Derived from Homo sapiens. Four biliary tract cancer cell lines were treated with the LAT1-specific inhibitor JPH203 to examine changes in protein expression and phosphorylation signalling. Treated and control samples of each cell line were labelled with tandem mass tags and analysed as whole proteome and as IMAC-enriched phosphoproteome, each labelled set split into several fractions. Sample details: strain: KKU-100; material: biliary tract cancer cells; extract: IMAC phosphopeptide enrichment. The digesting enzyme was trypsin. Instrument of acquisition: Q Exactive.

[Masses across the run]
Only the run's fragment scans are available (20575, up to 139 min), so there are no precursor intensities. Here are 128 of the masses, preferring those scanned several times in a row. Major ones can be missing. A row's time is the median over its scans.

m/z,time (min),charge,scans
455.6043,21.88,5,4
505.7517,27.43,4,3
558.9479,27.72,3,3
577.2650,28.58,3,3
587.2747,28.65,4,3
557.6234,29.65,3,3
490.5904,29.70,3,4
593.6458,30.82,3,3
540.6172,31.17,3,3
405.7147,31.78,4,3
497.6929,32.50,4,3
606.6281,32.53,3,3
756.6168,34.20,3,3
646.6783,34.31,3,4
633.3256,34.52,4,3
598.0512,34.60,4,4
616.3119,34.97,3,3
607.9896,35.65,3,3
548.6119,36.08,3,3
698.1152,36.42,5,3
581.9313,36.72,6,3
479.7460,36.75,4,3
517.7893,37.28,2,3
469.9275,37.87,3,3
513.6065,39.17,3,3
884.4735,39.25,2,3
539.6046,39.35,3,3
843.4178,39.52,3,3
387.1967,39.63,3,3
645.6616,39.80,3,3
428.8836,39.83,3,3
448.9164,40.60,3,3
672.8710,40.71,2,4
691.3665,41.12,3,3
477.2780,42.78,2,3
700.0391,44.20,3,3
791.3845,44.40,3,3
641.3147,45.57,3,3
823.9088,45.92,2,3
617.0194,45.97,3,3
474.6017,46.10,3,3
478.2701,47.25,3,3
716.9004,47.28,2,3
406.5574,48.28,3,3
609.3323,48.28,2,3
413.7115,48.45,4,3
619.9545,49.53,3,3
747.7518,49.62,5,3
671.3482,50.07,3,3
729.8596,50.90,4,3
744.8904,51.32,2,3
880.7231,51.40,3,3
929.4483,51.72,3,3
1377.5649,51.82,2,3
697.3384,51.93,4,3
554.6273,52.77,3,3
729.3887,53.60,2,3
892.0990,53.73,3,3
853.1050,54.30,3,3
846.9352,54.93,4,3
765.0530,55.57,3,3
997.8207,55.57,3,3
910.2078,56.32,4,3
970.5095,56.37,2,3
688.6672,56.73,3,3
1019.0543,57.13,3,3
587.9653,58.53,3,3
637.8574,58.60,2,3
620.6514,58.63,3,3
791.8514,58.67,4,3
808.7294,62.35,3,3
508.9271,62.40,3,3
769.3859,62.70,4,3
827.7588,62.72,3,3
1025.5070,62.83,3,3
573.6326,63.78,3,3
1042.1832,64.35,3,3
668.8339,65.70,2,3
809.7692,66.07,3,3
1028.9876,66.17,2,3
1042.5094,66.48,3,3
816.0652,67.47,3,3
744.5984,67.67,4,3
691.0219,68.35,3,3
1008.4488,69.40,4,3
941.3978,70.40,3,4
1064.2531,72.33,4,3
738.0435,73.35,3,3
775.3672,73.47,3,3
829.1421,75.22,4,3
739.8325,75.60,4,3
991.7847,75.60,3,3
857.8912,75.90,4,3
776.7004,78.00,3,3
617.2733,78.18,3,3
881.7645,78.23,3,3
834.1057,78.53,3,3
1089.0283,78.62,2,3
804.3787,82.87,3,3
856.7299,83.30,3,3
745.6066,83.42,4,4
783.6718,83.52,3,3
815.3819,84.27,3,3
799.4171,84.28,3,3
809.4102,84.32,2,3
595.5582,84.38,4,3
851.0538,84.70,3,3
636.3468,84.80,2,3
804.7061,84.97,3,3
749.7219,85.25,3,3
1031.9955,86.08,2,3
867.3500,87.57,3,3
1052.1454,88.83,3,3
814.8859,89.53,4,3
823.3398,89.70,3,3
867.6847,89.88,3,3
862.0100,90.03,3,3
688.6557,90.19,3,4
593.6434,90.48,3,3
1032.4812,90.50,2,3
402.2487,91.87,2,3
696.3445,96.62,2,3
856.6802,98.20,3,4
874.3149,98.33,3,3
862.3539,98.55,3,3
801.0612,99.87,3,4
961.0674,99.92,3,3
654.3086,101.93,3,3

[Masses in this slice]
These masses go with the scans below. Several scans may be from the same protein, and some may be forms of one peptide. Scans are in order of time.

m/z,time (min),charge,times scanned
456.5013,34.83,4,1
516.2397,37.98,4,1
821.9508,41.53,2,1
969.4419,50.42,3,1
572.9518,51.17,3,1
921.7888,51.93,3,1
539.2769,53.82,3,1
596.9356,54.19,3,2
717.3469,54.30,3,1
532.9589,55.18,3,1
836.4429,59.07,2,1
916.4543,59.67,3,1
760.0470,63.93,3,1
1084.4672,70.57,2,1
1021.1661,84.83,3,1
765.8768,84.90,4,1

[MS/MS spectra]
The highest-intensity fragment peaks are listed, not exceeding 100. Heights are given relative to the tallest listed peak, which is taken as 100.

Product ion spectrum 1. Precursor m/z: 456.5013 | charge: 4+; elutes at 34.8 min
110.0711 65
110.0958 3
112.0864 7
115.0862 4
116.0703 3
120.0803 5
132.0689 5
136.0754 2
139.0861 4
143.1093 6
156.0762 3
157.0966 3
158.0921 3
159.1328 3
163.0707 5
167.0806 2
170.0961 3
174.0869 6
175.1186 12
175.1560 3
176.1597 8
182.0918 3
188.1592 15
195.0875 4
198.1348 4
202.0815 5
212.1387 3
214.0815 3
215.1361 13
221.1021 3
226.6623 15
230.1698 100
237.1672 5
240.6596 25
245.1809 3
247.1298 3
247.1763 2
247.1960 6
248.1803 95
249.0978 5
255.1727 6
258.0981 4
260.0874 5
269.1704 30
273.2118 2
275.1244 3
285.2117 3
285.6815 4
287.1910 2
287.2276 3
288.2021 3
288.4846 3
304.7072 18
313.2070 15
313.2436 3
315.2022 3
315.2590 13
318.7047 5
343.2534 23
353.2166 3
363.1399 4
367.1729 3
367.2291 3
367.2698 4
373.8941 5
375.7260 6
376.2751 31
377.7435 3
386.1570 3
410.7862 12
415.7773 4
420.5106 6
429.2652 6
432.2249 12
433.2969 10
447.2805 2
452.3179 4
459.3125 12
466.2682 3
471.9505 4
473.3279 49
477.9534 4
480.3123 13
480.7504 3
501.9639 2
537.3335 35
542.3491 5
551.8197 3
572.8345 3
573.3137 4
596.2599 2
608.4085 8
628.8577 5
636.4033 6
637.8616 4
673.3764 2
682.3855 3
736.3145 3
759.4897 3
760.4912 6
Plausible peptides: none found

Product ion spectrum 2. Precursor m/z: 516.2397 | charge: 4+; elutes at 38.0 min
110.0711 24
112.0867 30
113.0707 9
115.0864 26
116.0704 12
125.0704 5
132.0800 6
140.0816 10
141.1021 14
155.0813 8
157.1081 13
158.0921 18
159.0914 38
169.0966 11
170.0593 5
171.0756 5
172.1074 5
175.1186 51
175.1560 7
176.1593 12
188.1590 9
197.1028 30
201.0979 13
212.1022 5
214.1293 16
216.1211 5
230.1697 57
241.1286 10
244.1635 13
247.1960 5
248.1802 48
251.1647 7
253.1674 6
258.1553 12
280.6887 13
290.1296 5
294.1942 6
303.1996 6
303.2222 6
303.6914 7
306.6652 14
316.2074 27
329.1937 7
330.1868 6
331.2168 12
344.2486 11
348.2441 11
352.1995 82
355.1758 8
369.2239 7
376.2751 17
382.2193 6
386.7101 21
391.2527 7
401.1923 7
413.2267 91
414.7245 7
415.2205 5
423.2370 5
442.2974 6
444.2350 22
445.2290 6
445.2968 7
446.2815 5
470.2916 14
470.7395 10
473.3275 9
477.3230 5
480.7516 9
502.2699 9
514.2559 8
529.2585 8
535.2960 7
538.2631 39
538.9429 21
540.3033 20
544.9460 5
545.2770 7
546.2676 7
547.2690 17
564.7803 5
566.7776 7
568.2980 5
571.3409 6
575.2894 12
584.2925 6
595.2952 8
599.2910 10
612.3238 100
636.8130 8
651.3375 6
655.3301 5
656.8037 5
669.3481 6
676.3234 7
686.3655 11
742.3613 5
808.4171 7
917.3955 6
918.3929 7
Plausible peptides:
  [+229.1629]-TRTDS[+79.9663]TSDGRPAWM[+15.9949]R	85%
  [+229.1629]-TRTDSTS[+79.9663]DGRPAWM[+15.9949]R	10%
Too few site-determining ions to place the modification firmly.
Protein: Cytoplasmic dynein 1 heavy chain 1 (DYNC1H1, Q14204)
Ion assignments, taking the likeliest candidate: R-NH3 immonium = 112.0867; y1-H2O = 157.1081; y1-NH3 = 158.0921; W immonium = 159.0914; y1 = 175.1186; whole tag = 230.1697; b2^2 = 244.1635; y2-CH4SO = 258.1553; a1 = 303.2222; b1 = 331.2168; b4^2 = 352.1995; internal-PAW = 355.1758; internal-GRPA = 382.2193; b5-H3PO4^2 = 386.7101; y7-CH4SO^2 = 413.2267; y3-CH4SO = 444.2350; y7^2 = 445.2290; b2-NH3 = 470.2916; b7-H3PO4^2 = 480.7516; b8-H3PO4^2 = 538.2631; b9-H3PO4^2 = 566.7776; b3-NH3 = 571.3409; y5-CH4SO = 612.3238; y5 = 676.3234; b4-NH3 = 686.3655

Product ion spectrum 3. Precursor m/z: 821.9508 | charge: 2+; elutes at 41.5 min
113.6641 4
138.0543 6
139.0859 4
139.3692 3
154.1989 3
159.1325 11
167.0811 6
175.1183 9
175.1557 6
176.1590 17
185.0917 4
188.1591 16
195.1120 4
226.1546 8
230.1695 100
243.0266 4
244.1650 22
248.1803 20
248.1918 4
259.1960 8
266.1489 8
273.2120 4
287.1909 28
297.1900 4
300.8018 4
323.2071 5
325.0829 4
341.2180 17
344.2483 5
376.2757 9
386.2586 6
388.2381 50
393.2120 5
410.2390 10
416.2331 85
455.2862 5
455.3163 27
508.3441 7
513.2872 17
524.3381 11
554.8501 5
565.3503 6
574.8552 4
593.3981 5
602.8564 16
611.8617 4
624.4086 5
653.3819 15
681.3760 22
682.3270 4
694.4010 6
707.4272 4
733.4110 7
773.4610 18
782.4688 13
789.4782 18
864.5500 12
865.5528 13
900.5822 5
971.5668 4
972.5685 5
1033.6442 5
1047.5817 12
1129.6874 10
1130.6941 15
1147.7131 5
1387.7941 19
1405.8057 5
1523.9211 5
Plausible peptides: no peptide assigned

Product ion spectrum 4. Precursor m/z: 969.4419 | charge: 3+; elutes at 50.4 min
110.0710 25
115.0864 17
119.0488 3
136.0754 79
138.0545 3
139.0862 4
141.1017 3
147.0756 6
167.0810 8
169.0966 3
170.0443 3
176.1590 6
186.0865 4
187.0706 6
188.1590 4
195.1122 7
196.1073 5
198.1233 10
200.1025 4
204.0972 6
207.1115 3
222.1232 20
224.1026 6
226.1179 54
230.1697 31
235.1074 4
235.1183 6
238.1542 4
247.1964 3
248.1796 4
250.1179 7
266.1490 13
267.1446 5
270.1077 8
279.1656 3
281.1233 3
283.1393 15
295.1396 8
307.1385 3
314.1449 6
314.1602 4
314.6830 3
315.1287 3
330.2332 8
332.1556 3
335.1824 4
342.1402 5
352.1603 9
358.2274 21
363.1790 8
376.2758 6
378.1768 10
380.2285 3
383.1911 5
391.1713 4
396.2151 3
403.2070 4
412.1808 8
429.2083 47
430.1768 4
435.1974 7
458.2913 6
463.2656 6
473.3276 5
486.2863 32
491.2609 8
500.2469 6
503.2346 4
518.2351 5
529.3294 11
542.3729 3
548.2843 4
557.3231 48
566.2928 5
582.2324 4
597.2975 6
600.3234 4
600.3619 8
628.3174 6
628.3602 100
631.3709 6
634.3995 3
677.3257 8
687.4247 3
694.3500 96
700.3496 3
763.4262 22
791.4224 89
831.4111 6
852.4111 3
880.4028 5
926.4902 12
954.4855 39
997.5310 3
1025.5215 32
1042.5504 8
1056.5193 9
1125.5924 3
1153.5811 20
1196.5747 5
Plausible peptides:
  [+229.1629]-QQAAYYAQTS[+79.9663]PQGM[+15.9949]PQHPPAPQGQ	85%
  [+229.1629]-QQAAYYAQT[+79.9663]SPQGM[+15.9949]PQHPPAPQGQ	15%
Too few site-determining ions to place the modification firmly.
Protein: Far upstream element-binding protein 1 (FUBP1, Q96AE4)
Ion assignments, taking the likeliest candidate: H immonium = 110.0710; Y immonium = 136.0754; internal-PA-CO = 141.1017; y1 = 147.0756; internal-PA = 169.0966; y2-H2O = 186.0865; y2-NH3 = 187.0706; internal-PP = 195.1122; internal-PQ-CO = 198.1233; internal-QA = 200.1025; y2 = 204.0972; internal-AY-CO = 207.1115; internal-PQ = 226.1179; whole tag = 230.1697; internal-AY = 235.1074; internal-HP = 235.1183; internal-PPA = 266.1490; internal-PQG = 283.1393; y3-H2O = 314.1449; y3-NH3 = 315.1287; a1 = 330.2332; y3 = 332.1556; b1 = 358.2274; internal-PQH = 363.1790; internal-HPPA = 403.2070; y4-NH3 = 412.1808; y4 = 429.2083; internal-PQGM[+15.9949] = 430.1768; a2 = 458.2913; b2 = 486.2863; internal-PPAPQ = 491.2609; y5 = 500.2469; a3 = 529.3294; internal-PPAPQG = 548.2843; b3 = 557.3231; y6 = 597.2975; a4 = 600.3619; internal-PQHPPA = 628.3174; b4 = 628.3602; y7-NH3 = 677.3257; y7 = 694.3500; a5 = 763.4262; b5 = 791.4224; y8 = 831.4111; a6 = 926.4902; b6 = 954.4855; a7 = 997.5310; b7 = 1025.5215; y10 = 1056.5193; a8 = 1125.5924; b8 = 1153.5811; y12-CH4SO = 1196.5747

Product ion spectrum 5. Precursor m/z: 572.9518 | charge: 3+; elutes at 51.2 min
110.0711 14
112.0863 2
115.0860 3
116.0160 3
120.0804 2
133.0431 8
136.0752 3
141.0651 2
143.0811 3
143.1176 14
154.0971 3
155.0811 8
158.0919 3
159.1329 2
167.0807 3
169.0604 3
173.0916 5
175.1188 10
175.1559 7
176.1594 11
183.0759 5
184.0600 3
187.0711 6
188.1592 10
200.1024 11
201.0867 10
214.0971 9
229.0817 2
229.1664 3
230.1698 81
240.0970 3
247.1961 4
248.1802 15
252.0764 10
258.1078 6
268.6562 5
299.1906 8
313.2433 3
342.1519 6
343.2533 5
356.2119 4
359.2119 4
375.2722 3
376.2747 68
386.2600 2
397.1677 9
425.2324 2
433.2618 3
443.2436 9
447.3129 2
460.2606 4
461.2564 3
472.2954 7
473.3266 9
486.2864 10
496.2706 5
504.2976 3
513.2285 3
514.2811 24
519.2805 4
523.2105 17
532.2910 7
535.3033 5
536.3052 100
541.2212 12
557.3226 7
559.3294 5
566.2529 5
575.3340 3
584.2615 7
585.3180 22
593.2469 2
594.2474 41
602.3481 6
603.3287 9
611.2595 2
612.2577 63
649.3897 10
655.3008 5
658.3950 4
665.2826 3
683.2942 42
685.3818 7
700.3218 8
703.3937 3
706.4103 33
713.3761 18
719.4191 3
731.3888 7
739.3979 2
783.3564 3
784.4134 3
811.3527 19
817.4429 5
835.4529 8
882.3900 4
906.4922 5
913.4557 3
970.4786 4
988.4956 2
Plausible peptides:
  [+229.1629]-S[+79.9663]GSAAQAEGLC[+57.0215]K[+229.1629]	99%
Protein: Dol-P-Man:Man(5)GlcNAc(2)-PP-Dol alpha-1,3-mannosyltransferase (ALG3, Q92685)
Ion assignments: internal-AA-CO = 115.0860; C(cam) immonium = 133.0431; internal-AA = 143.0811; internal-EG-H2O = 169.0604; internal-AE-CO = 173.0916; internal-AE-H2O = 183.0759; internal-EG = 187.0711; internal-AQ = 200.1024; internal-AE = 201.0867; whole tag = 230.1698; internal-AEG-H2O = 240.0970; internal-AEG = 258.1078; y2^2 = 268.6562; b2-H3PO4 = 356.2119; y1 = 376.2747; b1 = 397.1677; b3-H3PO4 = 443.2436; a3 = 513.2285; b4-H3PO4 = 514.2811; y2-NH3 = 519.2805; b3-H2O = 523.2105; y2 = 536.3052; b3 = 541.2212; a4 = 584.2615; b5-H3PO4 = 585.3180; b4-H2O = 594.2474; b4 = 612.2577; y3 = 649.3897; a5 = 655.3008; b5-H2O = 665.2826; b5 = 683.2942; y4 = 706.4103; b6-H3PO4 = 713.3761; a6 = 783.3564; b7-H3PO4 = 784.4134; b6 = 811.3527; y5-H2O = 817.4429; y5 = 835.4529; b7 = 882.3900; y6 = 906.4922; b8-H3PO4 = 913.4557; b9-H3PO4 = 970.4786

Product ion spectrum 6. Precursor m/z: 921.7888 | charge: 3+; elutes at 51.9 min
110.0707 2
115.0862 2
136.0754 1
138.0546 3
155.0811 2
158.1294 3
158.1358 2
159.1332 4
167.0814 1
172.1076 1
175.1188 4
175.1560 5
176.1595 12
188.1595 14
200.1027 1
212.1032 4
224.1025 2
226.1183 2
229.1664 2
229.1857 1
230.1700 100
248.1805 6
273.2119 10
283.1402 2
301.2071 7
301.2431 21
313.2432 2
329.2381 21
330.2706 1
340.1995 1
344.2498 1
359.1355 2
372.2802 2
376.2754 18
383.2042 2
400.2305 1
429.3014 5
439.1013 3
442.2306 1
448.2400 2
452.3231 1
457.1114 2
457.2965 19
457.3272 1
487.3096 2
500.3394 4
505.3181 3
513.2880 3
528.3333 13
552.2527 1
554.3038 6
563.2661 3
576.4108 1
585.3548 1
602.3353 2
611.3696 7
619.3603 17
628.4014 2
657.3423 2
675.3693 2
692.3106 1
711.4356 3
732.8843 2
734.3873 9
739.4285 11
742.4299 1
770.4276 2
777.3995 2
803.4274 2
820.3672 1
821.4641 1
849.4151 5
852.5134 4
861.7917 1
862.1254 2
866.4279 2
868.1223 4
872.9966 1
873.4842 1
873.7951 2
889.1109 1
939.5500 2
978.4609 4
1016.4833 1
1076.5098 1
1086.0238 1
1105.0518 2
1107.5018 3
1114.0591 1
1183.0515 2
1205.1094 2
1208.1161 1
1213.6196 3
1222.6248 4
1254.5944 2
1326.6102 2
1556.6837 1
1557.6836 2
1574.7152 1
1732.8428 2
Plausible peptides:
  [+229.1629]-VQAM[+15.9949]QIS[+79.9663]SEK[+229.1629]EEDDNEK[+229.1629]	55%
  [+229.1629]-VQAM[+15.9949]QISS[+79.9663]EK[+229.1629]EEDDNEK[+229.1629]	35%
Too few site-determining ions to place the modification firmly.
Protein: Protein CDV3 homolog (CDV3, Q9UKY7)
Ion assignments, taking the likeliest candidate: whole tag = 230.1700; a1 = 301.2431; b1 = 329.2381; y1 = 376.2754; a2 = 429.3014; b2 = 457.2965; y2-H2O = 487.3096; a3 = 500.3394; y2 = 505.3181; b3 = 528.3333; y3-NH3 = 602.3353; b4-CH4SO = 611.3696; y3 = 619.3603; b4 = 675.3693; y8^2 = 732.8843; y4 = 734.3873; b5-CH4SO = 739.4285; b5 = 803.4274; y5 = 849.4151; b6-CH4SO = 852.5134; y6 = 978.4609; y7 = 1107.5018

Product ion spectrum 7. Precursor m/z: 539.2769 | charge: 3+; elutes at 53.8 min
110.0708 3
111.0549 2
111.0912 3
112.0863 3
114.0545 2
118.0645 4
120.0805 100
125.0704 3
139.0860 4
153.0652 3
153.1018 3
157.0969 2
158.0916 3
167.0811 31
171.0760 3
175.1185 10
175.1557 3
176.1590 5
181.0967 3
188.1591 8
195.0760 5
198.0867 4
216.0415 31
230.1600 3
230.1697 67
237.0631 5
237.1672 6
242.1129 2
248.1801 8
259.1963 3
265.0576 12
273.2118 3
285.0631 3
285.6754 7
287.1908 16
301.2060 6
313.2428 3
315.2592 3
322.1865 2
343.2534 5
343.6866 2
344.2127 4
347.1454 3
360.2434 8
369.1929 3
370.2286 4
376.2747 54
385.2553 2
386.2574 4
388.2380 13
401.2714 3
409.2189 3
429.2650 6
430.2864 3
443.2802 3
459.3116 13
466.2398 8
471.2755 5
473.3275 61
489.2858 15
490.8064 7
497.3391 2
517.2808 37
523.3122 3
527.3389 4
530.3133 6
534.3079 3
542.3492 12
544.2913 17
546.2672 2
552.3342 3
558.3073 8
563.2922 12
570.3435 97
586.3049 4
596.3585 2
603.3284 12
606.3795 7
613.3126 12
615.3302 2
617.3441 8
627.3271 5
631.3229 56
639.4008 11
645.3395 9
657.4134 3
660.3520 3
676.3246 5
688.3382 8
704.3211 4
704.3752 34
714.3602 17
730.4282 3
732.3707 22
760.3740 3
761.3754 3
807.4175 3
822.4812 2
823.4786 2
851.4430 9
Plausible peptides:
  [+229.1629]-GTENTFPS[+79.9663]PK[+229.1629]	98%
Protein: Nuclear distribution protein nudE-like 1 (NDEL1, Q9GZM8)
Ion assignments: F immonium = 120.0805; whole tag = 230.1697; internal-PS[+79.9663]-CO = 237.0631; y2^2 = 237.1672; a1 = 259.1963; internal-PS[+79.9663] = 265.0576; b1 = 287.1908; a2 = 360.2434; y4^2 = 369.1929; b2-H2O = 370.2286; y1 = 376.2747; b2 = 388.2380; y2 = 473.3275; a3 = 489.2858; b3 = 517.2808; y3-H3PO4 = 542.3492; a4 = 603.3284; b4-H2O = 613.3126; b4 = 631.3229; y4-H3PO4 = 639.4008; a5 = 704.3752; b5-H2O = 714.3602; b5 = 732.3707

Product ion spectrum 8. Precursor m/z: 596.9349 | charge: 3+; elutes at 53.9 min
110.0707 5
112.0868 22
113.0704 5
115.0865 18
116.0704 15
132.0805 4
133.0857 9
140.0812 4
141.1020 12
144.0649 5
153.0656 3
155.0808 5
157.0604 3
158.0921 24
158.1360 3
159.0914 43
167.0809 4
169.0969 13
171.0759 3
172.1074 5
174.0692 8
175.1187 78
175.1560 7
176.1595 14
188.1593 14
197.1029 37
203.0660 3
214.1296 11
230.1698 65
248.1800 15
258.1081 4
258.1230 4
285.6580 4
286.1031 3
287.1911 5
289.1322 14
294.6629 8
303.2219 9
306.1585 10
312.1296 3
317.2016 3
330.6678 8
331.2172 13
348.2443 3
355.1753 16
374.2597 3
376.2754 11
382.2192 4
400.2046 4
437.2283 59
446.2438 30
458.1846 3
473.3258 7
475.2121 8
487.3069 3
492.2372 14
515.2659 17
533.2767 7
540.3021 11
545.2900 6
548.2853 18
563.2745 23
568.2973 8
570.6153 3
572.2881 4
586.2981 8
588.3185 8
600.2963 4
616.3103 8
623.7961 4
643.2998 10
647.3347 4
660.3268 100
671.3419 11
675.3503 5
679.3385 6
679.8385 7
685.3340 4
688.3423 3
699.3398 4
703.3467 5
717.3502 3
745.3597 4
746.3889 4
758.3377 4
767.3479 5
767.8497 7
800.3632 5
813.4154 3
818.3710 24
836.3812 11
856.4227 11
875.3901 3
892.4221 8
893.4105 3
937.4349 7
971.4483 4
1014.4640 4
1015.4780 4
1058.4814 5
Plausible peptides:
  [+229.1629]-TDST[+79.9663]SDGRPAWMR	65%
  [+229.1629]-TDS[+79.9663]TSDGRPAWMR	20%
  [+229.1629]-TDSTS[+79.9663]DGRPAWMR	15%
Too few site-determining ions to place the modification firmly.
Protein: Cytoplasmic dynein 1 heavy chain 1 (DYNC1H1, Q14204)
Ion assignments, taking the likeliest candidate: R-NH3 immonium = 112.0868; internal-PA-CO = 141.1020; y1-NH3 = 158.0921; W immonium = 159.0914; internal-PA = 169.0969; y1 = 175.1187; internal-DS = 203.0660; internal-GR = 214.1296; whole tag = 230.1698; internal-AW = 258.1230; y2-NH3 = 289.1322; a1 = 303.2219; y2 = 306.1585; y5^2 = 330.6678; b1 = 331.2172; internal-PAW = 355.1753; internal-GRPA = 382.2192; y6-NH3^2 = 400.2046; y7^2 = 437.2283; b2 = 446.2438; y3-NH3 = 475.2121; y3 = 492.2372; b3-H2O = 515.2659; b3 = 533.2767; y4 = 563.2745; b10-H3PO4^2 = 600.2963; b4-H3PO4 = 616.3103; y5-NH3 = 643.2998; y5 = 660.3268; b5-H3PO4 = 703.3467; b6-H3PO4 = 818.3710; y7-NH3 = 856.4227; b7-H3PO4 = 875.3901; y8-NH3 = 971.4483; y9-NH3 = 1058.4814

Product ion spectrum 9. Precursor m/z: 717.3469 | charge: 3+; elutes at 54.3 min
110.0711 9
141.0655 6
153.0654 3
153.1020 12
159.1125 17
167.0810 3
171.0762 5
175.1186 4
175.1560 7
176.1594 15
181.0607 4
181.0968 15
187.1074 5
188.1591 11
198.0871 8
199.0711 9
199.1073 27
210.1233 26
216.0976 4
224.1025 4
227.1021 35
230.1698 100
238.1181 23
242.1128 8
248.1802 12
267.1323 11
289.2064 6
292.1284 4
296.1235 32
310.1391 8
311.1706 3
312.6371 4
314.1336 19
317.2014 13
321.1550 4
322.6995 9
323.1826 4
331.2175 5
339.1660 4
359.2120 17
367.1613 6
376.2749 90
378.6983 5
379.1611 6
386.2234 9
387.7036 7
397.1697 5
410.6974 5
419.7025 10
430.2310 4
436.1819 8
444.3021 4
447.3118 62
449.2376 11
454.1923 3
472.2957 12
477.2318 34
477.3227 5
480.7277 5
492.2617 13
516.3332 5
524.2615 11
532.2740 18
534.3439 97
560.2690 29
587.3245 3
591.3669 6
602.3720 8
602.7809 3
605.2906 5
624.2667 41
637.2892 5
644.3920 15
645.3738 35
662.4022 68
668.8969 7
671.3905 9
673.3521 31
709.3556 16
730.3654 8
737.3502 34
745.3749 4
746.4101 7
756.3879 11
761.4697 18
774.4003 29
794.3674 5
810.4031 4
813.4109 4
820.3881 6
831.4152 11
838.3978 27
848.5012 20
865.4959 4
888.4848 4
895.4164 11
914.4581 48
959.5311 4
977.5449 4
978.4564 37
Plausible peptides:
  [+229.1629]-SC[+57.0215]M[+15.9949]LTGT[+79.9663]PESVQSAK[+229.1629]	99%
Protein: Far upstream element-binding protein 1 (FUBP1, Q96AE4)
Ion assignments: internal-SV-CO = 159.1125; internal-SV = 187.1074; internal-QS-H2O = 198.0871; internal-PE-CO = 199.1073; internal-QS = 216.0976; internal-PE = 227.1021; whole tag = 230.1698; a1 = 289.2064; internal-PES-H2O = 296.1235; internal-PES = 314.1336; b1 = 317.2014; y4-H2O^2 = 322.6995; y1 = 376.2749; y2 = 447.3118; a2 = 449.2376; b2 = 477.2318; y3-H2O = 516.3332; y3 = 534.3439; b3-CH4SO = 560.2690; b3 = 624.2667; y4-H2O = 644.3920; y4-NH3 = 645.3738; y4 = 662.4022; b4-CH4SO = 673.3521; a4 = 709.3556; b4 = 737.3502; y5 = 761.4697; b5-CH4SO = 774.4003; a5 = 810.4031; b5-H2O = 820.3881; b6-CH4SO = 831.4152; b5 = 838.3978; y6 = 848.5012; b6 = 895.4164; y7-H2O = 959.5311; y7 = 977.5449; b7-H3PO4 = 978.4564

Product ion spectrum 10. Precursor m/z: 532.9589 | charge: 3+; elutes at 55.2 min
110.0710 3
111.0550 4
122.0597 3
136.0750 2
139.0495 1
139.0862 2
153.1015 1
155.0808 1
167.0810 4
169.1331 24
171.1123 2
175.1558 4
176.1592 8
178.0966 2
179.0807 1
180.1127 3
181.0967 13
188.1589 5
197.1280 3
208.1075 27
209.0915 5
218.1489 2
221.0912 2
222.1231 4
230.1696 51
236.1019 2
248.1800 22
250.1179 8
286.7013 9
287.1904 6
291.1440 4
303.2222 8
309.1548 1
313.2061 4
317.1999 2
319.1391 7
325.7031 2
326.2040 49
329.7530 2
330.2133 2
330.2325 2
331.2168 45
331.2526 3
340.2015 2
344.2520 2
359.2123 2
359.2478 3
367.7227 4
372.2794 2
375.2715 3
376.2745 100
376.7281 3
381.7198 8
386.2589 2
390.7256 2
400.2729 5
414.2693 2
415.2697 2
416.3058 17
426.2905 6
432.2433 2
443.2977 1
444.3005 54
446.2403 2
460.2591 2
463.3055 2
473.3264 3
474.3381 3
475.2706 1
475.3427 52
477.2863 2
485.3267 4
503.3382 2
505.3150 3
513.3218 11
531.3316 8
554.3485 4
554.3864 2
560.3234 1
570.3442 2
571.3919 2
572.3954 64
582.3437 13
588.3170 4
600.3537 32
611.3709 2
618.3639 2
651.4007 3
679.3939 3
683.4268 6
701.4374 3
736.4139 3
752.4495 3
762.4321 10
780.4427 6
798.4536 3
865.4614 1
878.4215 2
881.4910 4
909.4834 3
Plausible peptides:
  [+229.1629]-TLSS[+79.9663]PTEPVK[+229.1629]	75%
  [+229.1629]-TLSSPT[+79.9663]EPVK[+229.1629]	20%
Too few site-determining ions to place the modification firmly.
Protein: Proteasome subunit beta type-10 (PSMB10, P40306)
Ion assignments, taking the likeliest candidate: internal-PV-CO = 169.1331; internal-PV = 197.1280; whole tag = 230.1696; y3^2 = 286.7013; a1 = 303.2222; b1 = 331.2168; y1-NH3 = 359.2478; y1 = 376.2745; a2 = 416.3058; b2-H2O = 426.2905; b2 = 444.3005; y2 = 475.3427; a3 = 503.3382; b3-H2O = 513.3218; b3 = 531.3316; y3-H2O = 554.3864; y3 = 572.3954; b4-H3PO4 = 600.3537; y4-H2O = 683.4268; y4 = 701.4374; b6-H3PO4 = 798.4536; b6-H2O = 878.4215

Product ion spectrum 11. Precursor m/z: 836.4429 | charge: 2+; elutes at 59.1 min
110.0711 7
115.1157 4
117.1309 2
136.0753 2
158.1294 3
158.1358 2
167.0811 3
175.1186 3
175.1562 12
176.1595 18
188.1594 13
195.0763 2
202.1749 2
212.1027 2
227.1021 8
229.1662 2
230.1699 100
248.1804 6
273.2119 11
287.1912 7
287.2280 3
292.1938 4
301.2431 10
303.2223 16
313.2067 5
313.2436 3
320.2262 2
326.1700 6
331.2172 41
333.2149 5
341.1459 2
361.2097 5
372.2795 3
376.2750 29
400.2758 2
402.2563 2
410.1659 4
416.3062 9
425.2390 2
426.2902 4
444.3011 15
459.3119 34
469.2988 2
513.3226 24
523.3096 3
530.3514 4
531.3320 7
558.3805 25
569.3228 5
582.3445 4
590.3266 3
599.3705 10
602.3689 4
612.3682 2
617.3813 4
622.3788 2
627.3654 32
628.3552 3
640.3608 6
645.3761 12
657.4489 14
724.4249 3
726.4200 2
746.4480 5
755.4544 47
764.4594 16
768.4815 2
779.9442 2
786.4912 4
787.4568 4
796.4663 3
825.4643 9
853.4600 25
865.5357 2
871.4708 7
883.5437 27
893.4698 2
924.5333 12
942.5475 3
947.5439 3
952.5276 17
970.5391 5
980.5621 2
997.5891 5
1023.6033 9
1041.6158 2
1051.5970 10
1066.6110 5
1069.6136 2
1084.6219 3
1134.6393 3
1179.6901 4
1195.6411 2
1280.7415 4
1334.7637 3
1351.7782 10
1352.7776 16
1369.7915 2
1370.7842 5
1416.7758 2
Plausible peptides:
  [+229.1629]-TIS[+79.9663]NPEVVM[+15.9949]K[+229.1629]	99%
Protein: Afadin (AFDN, P55196)
Ion assignments: whole tag = 230.1699; a1 = 303.2223; internal-PEV = 326.1700; b1 = 331.2172; internal-NPE = 341.1459; y1 = 376.2750; a2 = 416.3062; internal-PEVV = 425.2390; b2-H2O = 426.2902; b2 = 444.3011; y2-CH4SO = 459.3119; b3-H3PO4 = 513.3226; y2 = 523.3096; y3-CH4SO = 558.3805; y3 = 622.3788; b4-H3PO4 = 627.3654; y4-CH4SO = 657.4489; b5-H3PO4 = 724.4249; y5-CH4SO = 786.4912; p-H3PO4^2 = 787.4568; b6-H3PO4 = 853.4600; y6-CH4SO = 883.5437; y6 = 947.5439; b7-H3PO4 = 952.5276; y7-CH4SO = 997.5891; b8-H3PO4 = 1051.5970

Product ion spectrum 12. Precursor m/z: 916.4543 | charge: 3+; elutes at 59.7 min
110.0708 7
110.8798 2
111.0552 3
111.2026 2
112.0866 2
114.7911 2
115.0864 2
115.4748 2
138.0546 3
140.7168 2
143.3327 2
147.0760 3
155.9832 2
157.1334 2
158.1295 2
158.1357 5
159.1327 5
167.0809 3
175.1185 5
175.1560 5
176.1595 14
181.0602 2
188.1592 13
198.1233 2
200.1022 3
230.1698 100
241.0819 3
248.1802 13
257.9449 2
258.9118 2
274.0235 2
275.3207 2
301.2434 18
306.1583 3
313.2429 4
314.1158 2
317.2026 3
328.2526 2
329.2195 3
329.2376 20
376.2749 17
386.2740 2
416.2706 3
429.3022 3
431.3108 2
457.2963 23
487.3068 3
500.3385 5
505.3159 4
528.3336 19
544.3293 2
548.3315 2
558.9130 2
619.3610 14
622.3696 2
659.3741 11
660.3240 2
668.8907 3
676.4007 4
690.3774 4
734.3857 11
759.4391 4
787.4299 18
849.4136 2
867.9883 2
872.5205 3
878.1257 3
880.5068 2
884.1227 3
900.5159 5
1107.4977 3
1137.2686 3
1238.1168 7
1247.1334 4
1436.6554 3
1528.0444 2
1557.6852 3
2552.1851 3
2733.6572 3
Plausible peptides:
  [+229.1629]-VQAMQIS[+79.9663]SEK[+229.1629]EEDDNEK[+229.1629]	50%
  [+229.1629]-VQAMQISS[+79.9663]EK[+229.1629]EEDDNEK[+229.1629]	50%
Too few site-determining ions to place the modification firmly.
Protein: Protein CDV3 homolog (CDV3, Q9UKY7)
Ion assignments, taking the likeliest candidate: whole tag = 230.1698; a1 = 301.2434; b1 = 329.2376; y1 = 376.2749; a2 = 429.3022; b2 = 457.2963; y2-H2O = 487.3068; a3 = 500.3385; y2 = 505.3159; b3 = 528.3336; y3 = 619.3610; b4 = 659.3741; y4 = 734.3857; a5 = 759.4391; b5 = 787.4299; y5 = 849.4136; a6 = 872.5205; b6 = 900.5159; y7 = 1107.4977

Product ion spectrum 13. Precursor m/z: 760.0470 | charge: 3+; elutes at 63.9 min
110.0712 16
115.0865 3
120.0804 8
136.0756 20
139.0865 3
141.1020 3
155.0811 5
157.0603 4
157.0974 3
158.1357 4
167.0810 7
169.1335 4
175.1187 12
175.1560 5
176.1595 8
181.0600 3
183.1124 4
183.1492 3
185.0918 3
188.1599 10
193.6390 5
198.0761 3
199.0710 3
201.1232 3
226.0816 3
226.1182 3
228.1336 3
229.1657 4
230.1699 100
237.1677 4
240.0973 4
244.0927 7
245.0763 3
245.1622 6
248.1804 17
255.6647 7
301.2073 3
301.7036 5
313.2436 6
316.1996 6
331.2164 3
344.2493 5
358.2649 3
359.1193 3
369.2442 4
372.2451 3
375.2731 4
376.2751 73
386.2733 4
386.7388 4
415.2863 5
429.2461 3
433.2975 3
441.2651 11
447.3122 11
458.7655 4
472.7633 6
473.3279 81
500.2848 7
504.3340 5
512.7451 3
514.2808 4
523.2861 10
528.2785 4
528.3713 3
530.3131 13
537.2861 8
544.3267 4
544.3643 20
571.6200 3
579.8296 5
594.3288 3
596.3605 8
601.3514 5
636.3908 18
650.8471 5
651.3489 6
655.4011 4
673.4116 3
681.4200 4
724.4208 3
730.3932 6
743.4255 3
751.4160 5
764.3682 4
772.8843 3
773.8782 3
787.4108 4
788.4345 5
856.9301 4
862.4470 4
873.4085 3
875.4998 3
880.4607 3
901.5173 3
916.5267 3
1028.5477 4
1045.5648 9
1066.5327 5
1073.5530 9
Plausible peptides:
  [+229.1629]-RMISTGS[+79.9663]ELNEDYPK[+229.1629]	55%
  [+229.1629]-RMIST[+79.9663]GSELNEDYPK[+229.1629]	25%
  [+229.1629]-RMIS[+79.9663]TGSELNEDYPK[+229.1629]	20%
Too few site-determining ions to place the modification firmly.
Protein: Ubiquitin carboxyl-terminal hydrolase 37 (USP37, Q86T82)
Ion assignments, taking the likeliest candidate: Y immonium = 136.0756; b1^2 = 193.6390; whole tag = 230.1699; y2^2 = 237.1677; y1-H2O = 358.2649; internal-NED = 359.1193; y1 = 376.2751; b1 = 386.2733; b6-H2O^2 = 429.2461; b7-H3PO4^2 = 472.7633; y2 = 473.3279; b2-NH3 = 500.2848; b7-H2O^2 = 512.7451; b8-H3PO4^2 = 537.2861; y3 = 636.3908; b10-H3PO4^2 = 650.8471; b10-H3PO4^2+i = 651.3489; y4 = 751.4160; b12-H3PO4^2 = 772.8843; y5-H2O = 862.4470; b6 = 875.4998; y5 = 880.4607; b8-H3PO4 = 1073.5530

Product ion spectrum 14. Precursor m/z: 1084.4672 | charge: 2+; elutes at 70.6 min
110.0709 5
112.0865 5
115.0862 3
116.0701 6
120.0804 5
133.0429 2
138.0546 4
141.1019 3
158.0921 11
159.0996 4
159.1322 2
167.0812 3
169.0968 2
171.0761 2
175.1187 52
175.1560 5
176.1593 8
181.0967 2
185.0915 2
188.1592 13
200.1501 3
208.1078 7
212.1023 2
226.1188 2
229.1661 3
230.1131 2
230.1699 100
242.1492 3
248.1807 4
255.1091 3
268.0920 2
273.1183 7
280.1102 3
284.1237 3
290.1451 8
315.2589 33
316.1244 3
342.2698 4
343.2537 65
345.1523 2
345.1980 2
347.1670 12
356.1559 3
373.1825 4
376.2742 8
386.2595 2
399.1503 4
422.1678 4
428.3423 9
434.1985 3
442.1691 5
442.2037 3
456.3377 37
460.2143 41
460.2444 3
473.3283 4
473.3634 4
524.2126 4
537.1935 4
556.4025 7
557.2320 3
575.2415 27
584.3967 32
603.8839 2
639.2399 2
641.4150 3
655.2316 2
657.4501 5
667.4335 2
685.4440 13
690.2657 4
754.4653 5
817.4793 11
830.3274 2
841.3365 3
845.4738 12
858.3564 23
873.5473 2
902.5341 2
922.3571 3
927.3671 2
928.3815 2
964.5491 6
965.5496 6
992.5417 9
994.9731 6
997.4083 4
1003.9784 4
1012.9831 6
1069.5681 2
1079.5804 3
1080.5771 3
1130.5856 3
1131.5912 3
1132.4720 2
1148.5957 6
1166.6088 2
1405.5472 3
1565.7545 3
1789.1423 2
Plausible peptides:
  [+229.1629]-LLQTC[+57.0215]FSS[+79.9663]PADDSM[+15.9949]DR	95%
Protein: Hsp70-binding protein 1 (HSPBP1, Q9NZL4)
Ion assignments: R-NH3 immonium = 112.0865; F immonium = 120.0804; C(cam) immonium = 133.0429; y1-NH3 = 158.0921; y1 = 175.1187; whole tag = 230.1699; y2-NH3 = 273.1183; internal-PAD = 284.1237; y2 = 290.1451; a1 = 315.2589; b1 = 343.2537; y3-CH4SO = 373.1825; internal-PADD = 399.1503; a2 = 428.3423; b2 = 456.3377; y4-CH4SO = 460.2143; y4 = 524.2126; a3 = 556.4025; y5-CH4SO = 575.2415; b3 = 584.3967; y5 = 639.2399; a4 = 657.4501; b4-H2O = 667.4335; b4 = 685.4440; y6-CH4SO = 690.2657; a5 = 817.4793; b5 = 845.4738; y8-CH4SO = 858.3564; y8 = 922.3571; a6 = 964.5491; a6+i = 965.5496; b6 = 992.5417; b7 = 1079.5804; b7+i = 1080.5771; b8-H3PO4 = 1148.5957

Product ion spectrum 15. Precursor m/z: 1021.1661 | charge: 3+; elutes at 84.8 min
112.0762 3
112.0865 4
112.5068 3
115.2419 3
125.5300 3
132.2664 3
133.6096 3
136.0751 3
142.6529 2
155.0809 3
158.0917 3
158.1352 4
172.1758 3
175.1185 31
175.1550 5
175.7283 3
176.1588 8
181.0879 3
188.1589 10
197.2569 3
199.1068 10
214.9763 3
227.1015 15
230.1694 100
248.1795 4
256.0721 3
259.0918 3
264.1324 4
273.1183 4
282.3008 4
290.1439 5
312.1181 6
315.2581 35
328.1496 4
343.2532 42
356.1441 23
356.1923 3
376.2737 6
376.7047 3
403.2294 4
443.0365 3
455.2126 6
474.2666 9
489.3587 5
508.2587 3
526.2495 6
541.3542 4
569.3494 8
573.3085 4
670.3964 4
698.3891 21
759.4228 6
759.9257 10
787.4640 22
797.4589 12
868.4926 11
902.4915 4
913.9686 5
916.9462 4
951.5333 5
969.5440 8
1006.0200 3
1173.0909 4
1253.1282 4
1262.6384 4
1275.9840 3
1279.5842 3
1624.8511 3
Plausible peptides:
  [+229.1629]-LPEEVATPT[+79.9663]T[+79.9663]DEEK[+229.1629]DSLIAIDR isolated at M+1	65%
  [+229.1629]-LPEEVAT[+79.9663]PTT[+79.9663]DEEK[+229.1629]DSLIAIDR isolated at M+1	15%
  [+229.1629]-LPEEVAT[+79.9663]PT[+79.9663]TDEEK[+229.1629]DSLIAIDR isolated at M+1	15%
Too few site-determining ions to place the modification firmly.
Protein: DNA-directed RNA polymerase I subunit RPA1 (POLR1A, O95602)
Ion assignments, taking the likeliest candidate: R-NH3 immonium = 112.0865; y1-NH3 = 158.0917; y1 = 175.1185; internal-TP = 199.1068; internal-PE = 227.1015; whole tag = 230.1694; internal-EE = 259.0918; y2-NH3 = 273.1183; y2 = 290.1439; a1 = 315.2581; b1 = 343.2532; internal-PEE = 356.1441; y3 = 403.2294; internal-PEEV = 455.2126; y4 = 474.2666; internal-PEEVA = 526.2495; a3 = 541.3542; b3 = 569.3494; a4 = 670.3964; b4 = 698.3891; y11^2 = 759.4228; y11^2+i = 759.9257; y7 = 787.4640; b5 = 797.4589; b6 = 868.4926; y8 = 902.4915; b7-H2O = 951.5333; b7 = 969.5440

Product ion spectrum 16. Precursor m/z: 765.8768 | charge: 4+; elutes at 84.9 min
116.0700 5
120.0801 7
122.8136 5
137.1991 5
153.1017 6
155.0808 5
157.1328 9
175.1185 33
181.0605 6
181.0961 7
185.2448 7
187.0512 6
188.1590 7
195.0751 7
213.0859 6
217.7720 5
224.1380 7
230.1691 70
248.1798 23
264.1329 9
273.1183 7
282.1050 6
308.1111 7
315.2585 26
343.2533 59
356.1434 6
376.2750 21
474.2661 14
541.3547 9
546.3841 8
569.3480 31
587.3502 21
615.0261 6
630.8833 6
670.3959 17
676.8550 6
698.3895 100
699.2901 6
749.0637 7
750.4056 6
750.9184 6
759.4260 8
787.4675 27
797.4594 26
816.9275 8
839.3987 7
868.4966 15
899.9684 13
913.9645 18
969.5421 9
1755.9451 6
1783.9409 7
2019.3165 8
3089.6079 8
Plausible peptides:
  [+229.1629]-LPEEVATPT[+79.9663]T[+79.9663]DEEK[+229.1629]DSLIAIDR	80%
  [+229.1629]-LPEEVAT[+79.9663]PT[+79.9663]TDEEK[+229.1629]DSLIAIDR	10%
  [+229.1629]-LPEEVAT[+79.9663]PTT[+79.9663]DEEK[+229.1629]DSLIAIDR	10%
Too few site-determining ions to place the modification firmly.
Protein: DNA-directed RNA polymerase I subunit RPA1 (POLR1A, O95602)
Ion assignments, taking the likeliest candidate: y1 = 175.1185; whole tag = 230.1691; y2-NH3 = 273.1183; a1 = 315.2585; b1 = 343.2533; internal-PEE = 356.1434; y4 = 474.2661; a3 = 541.3547; b3 = 569.3480; y5 = 587.3502; a4 = 670.3959; b4 = 698.3895; y11^2 = 759.4260; y7 = 787.4675; b5 = 797.4594; y12^2 = 816.9275; b6 = 868.4966; b7 = 969.5421

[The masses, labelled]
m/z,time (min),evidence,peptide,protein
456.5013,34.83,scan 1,unlabelled,-
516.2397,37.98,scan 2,[+229.1629]-TRTDS[+79.9663]TSDGRPAWM[+15.9949]R (site uncertain),DYNC1H1
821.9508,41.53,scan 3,unlabelled,-
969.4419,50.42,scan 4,[+229.1629]-QQAAYYAQTS[+79.9663]PQGM[+15.9949]PQHPPAPQGQ (site uncertain),FUBP1
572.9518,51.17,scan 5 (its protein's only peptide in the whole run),[+229.1629]-S[+79.9663]GSAAQAEGLC[+57.0215]K[+229.1629],ALG3 (rests on one peptide)
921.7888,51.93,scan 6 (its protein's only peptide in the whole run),[+229.1629]-VQAM[+15.9949]QIS[+79.9663]SEK[+229.1629]EEDDNEK[+229.1629] (site uncertain),CDV3 (rests on one peptide)
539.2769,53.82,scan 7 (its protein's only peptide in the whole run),[+229.1629]-GTENTFPS[+79.9663]PK[+229.1629],NDEL1 (rests on one peptide)
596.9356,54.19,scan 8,[+229.1629]-TDST[+79.9663]SDGRPAWMR (site uncertain),DYNC1H1
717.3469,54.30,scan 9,[+229.1629]-SC[+57.0215]M[+15.9949]LTGT[+79.9663]PESVQSAK[+229.1629],FUBP1
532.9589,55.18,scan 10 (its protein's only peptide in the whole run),[+229.1629]-TLSS[+79.9663]PTEPVK[+229.1629] (site uncertain),PSMB10 (rests on one peptide)
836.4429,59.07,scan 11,[+229.1629]-TIS[+79.9663]NPEVVM[+15.9949]K[+229.1629],AFDN
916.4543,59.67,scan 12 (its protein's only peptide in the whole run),[+229.1629]-VQAMQIS[+79.9663]SEK[+229.1629]EEDDNEK[+229.1629] (site uncertain),CDV3 (rests on one peptide)
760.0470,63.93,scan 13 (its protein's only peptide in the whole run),[+229.1629]-RMISTGS[+79.9663]ELNEDYPK[+229.1629] (site uncertain),USP37 (rests on one peptide)
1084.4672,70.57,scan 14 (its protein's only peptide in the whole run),[+229.1629]-LLQTC[+57.0215]FSS[+79.9663]PADDSM[+15.9949]DR,HSPBP1 (rests on one peptide)
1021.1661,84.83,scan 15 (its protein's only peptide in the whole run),[+229.1629]-LPEEVATPT[+79.9663]T[+79.9663]DEEK[+229.1629]DSLIAIDR isolated at M+1 (site uncertain),POLR1A (rests on one peptide)
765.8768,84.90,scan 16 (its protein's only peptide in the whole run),[+229.1629]-LPEEVATPT[+79.9663]T[+79.9663]DEEK[+229.1629]DSLIAIDR (site uncertain),POLR1A (rests on one peptide)

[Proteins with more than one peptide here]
- Scans 2 and 8: 2 peptides of Cytoplasmic dynein 1 heavy chain 1 (DYNC1H1, Q14204). These scans cover residues 4364-4378 of its 4646 residues.
- Scans 4 and 9: 2 peptides of Far upstream element-binding protein 1 (FUBP1, Q96AE4). These scans cover residues 147-161 and 621-644 of its 644 residues.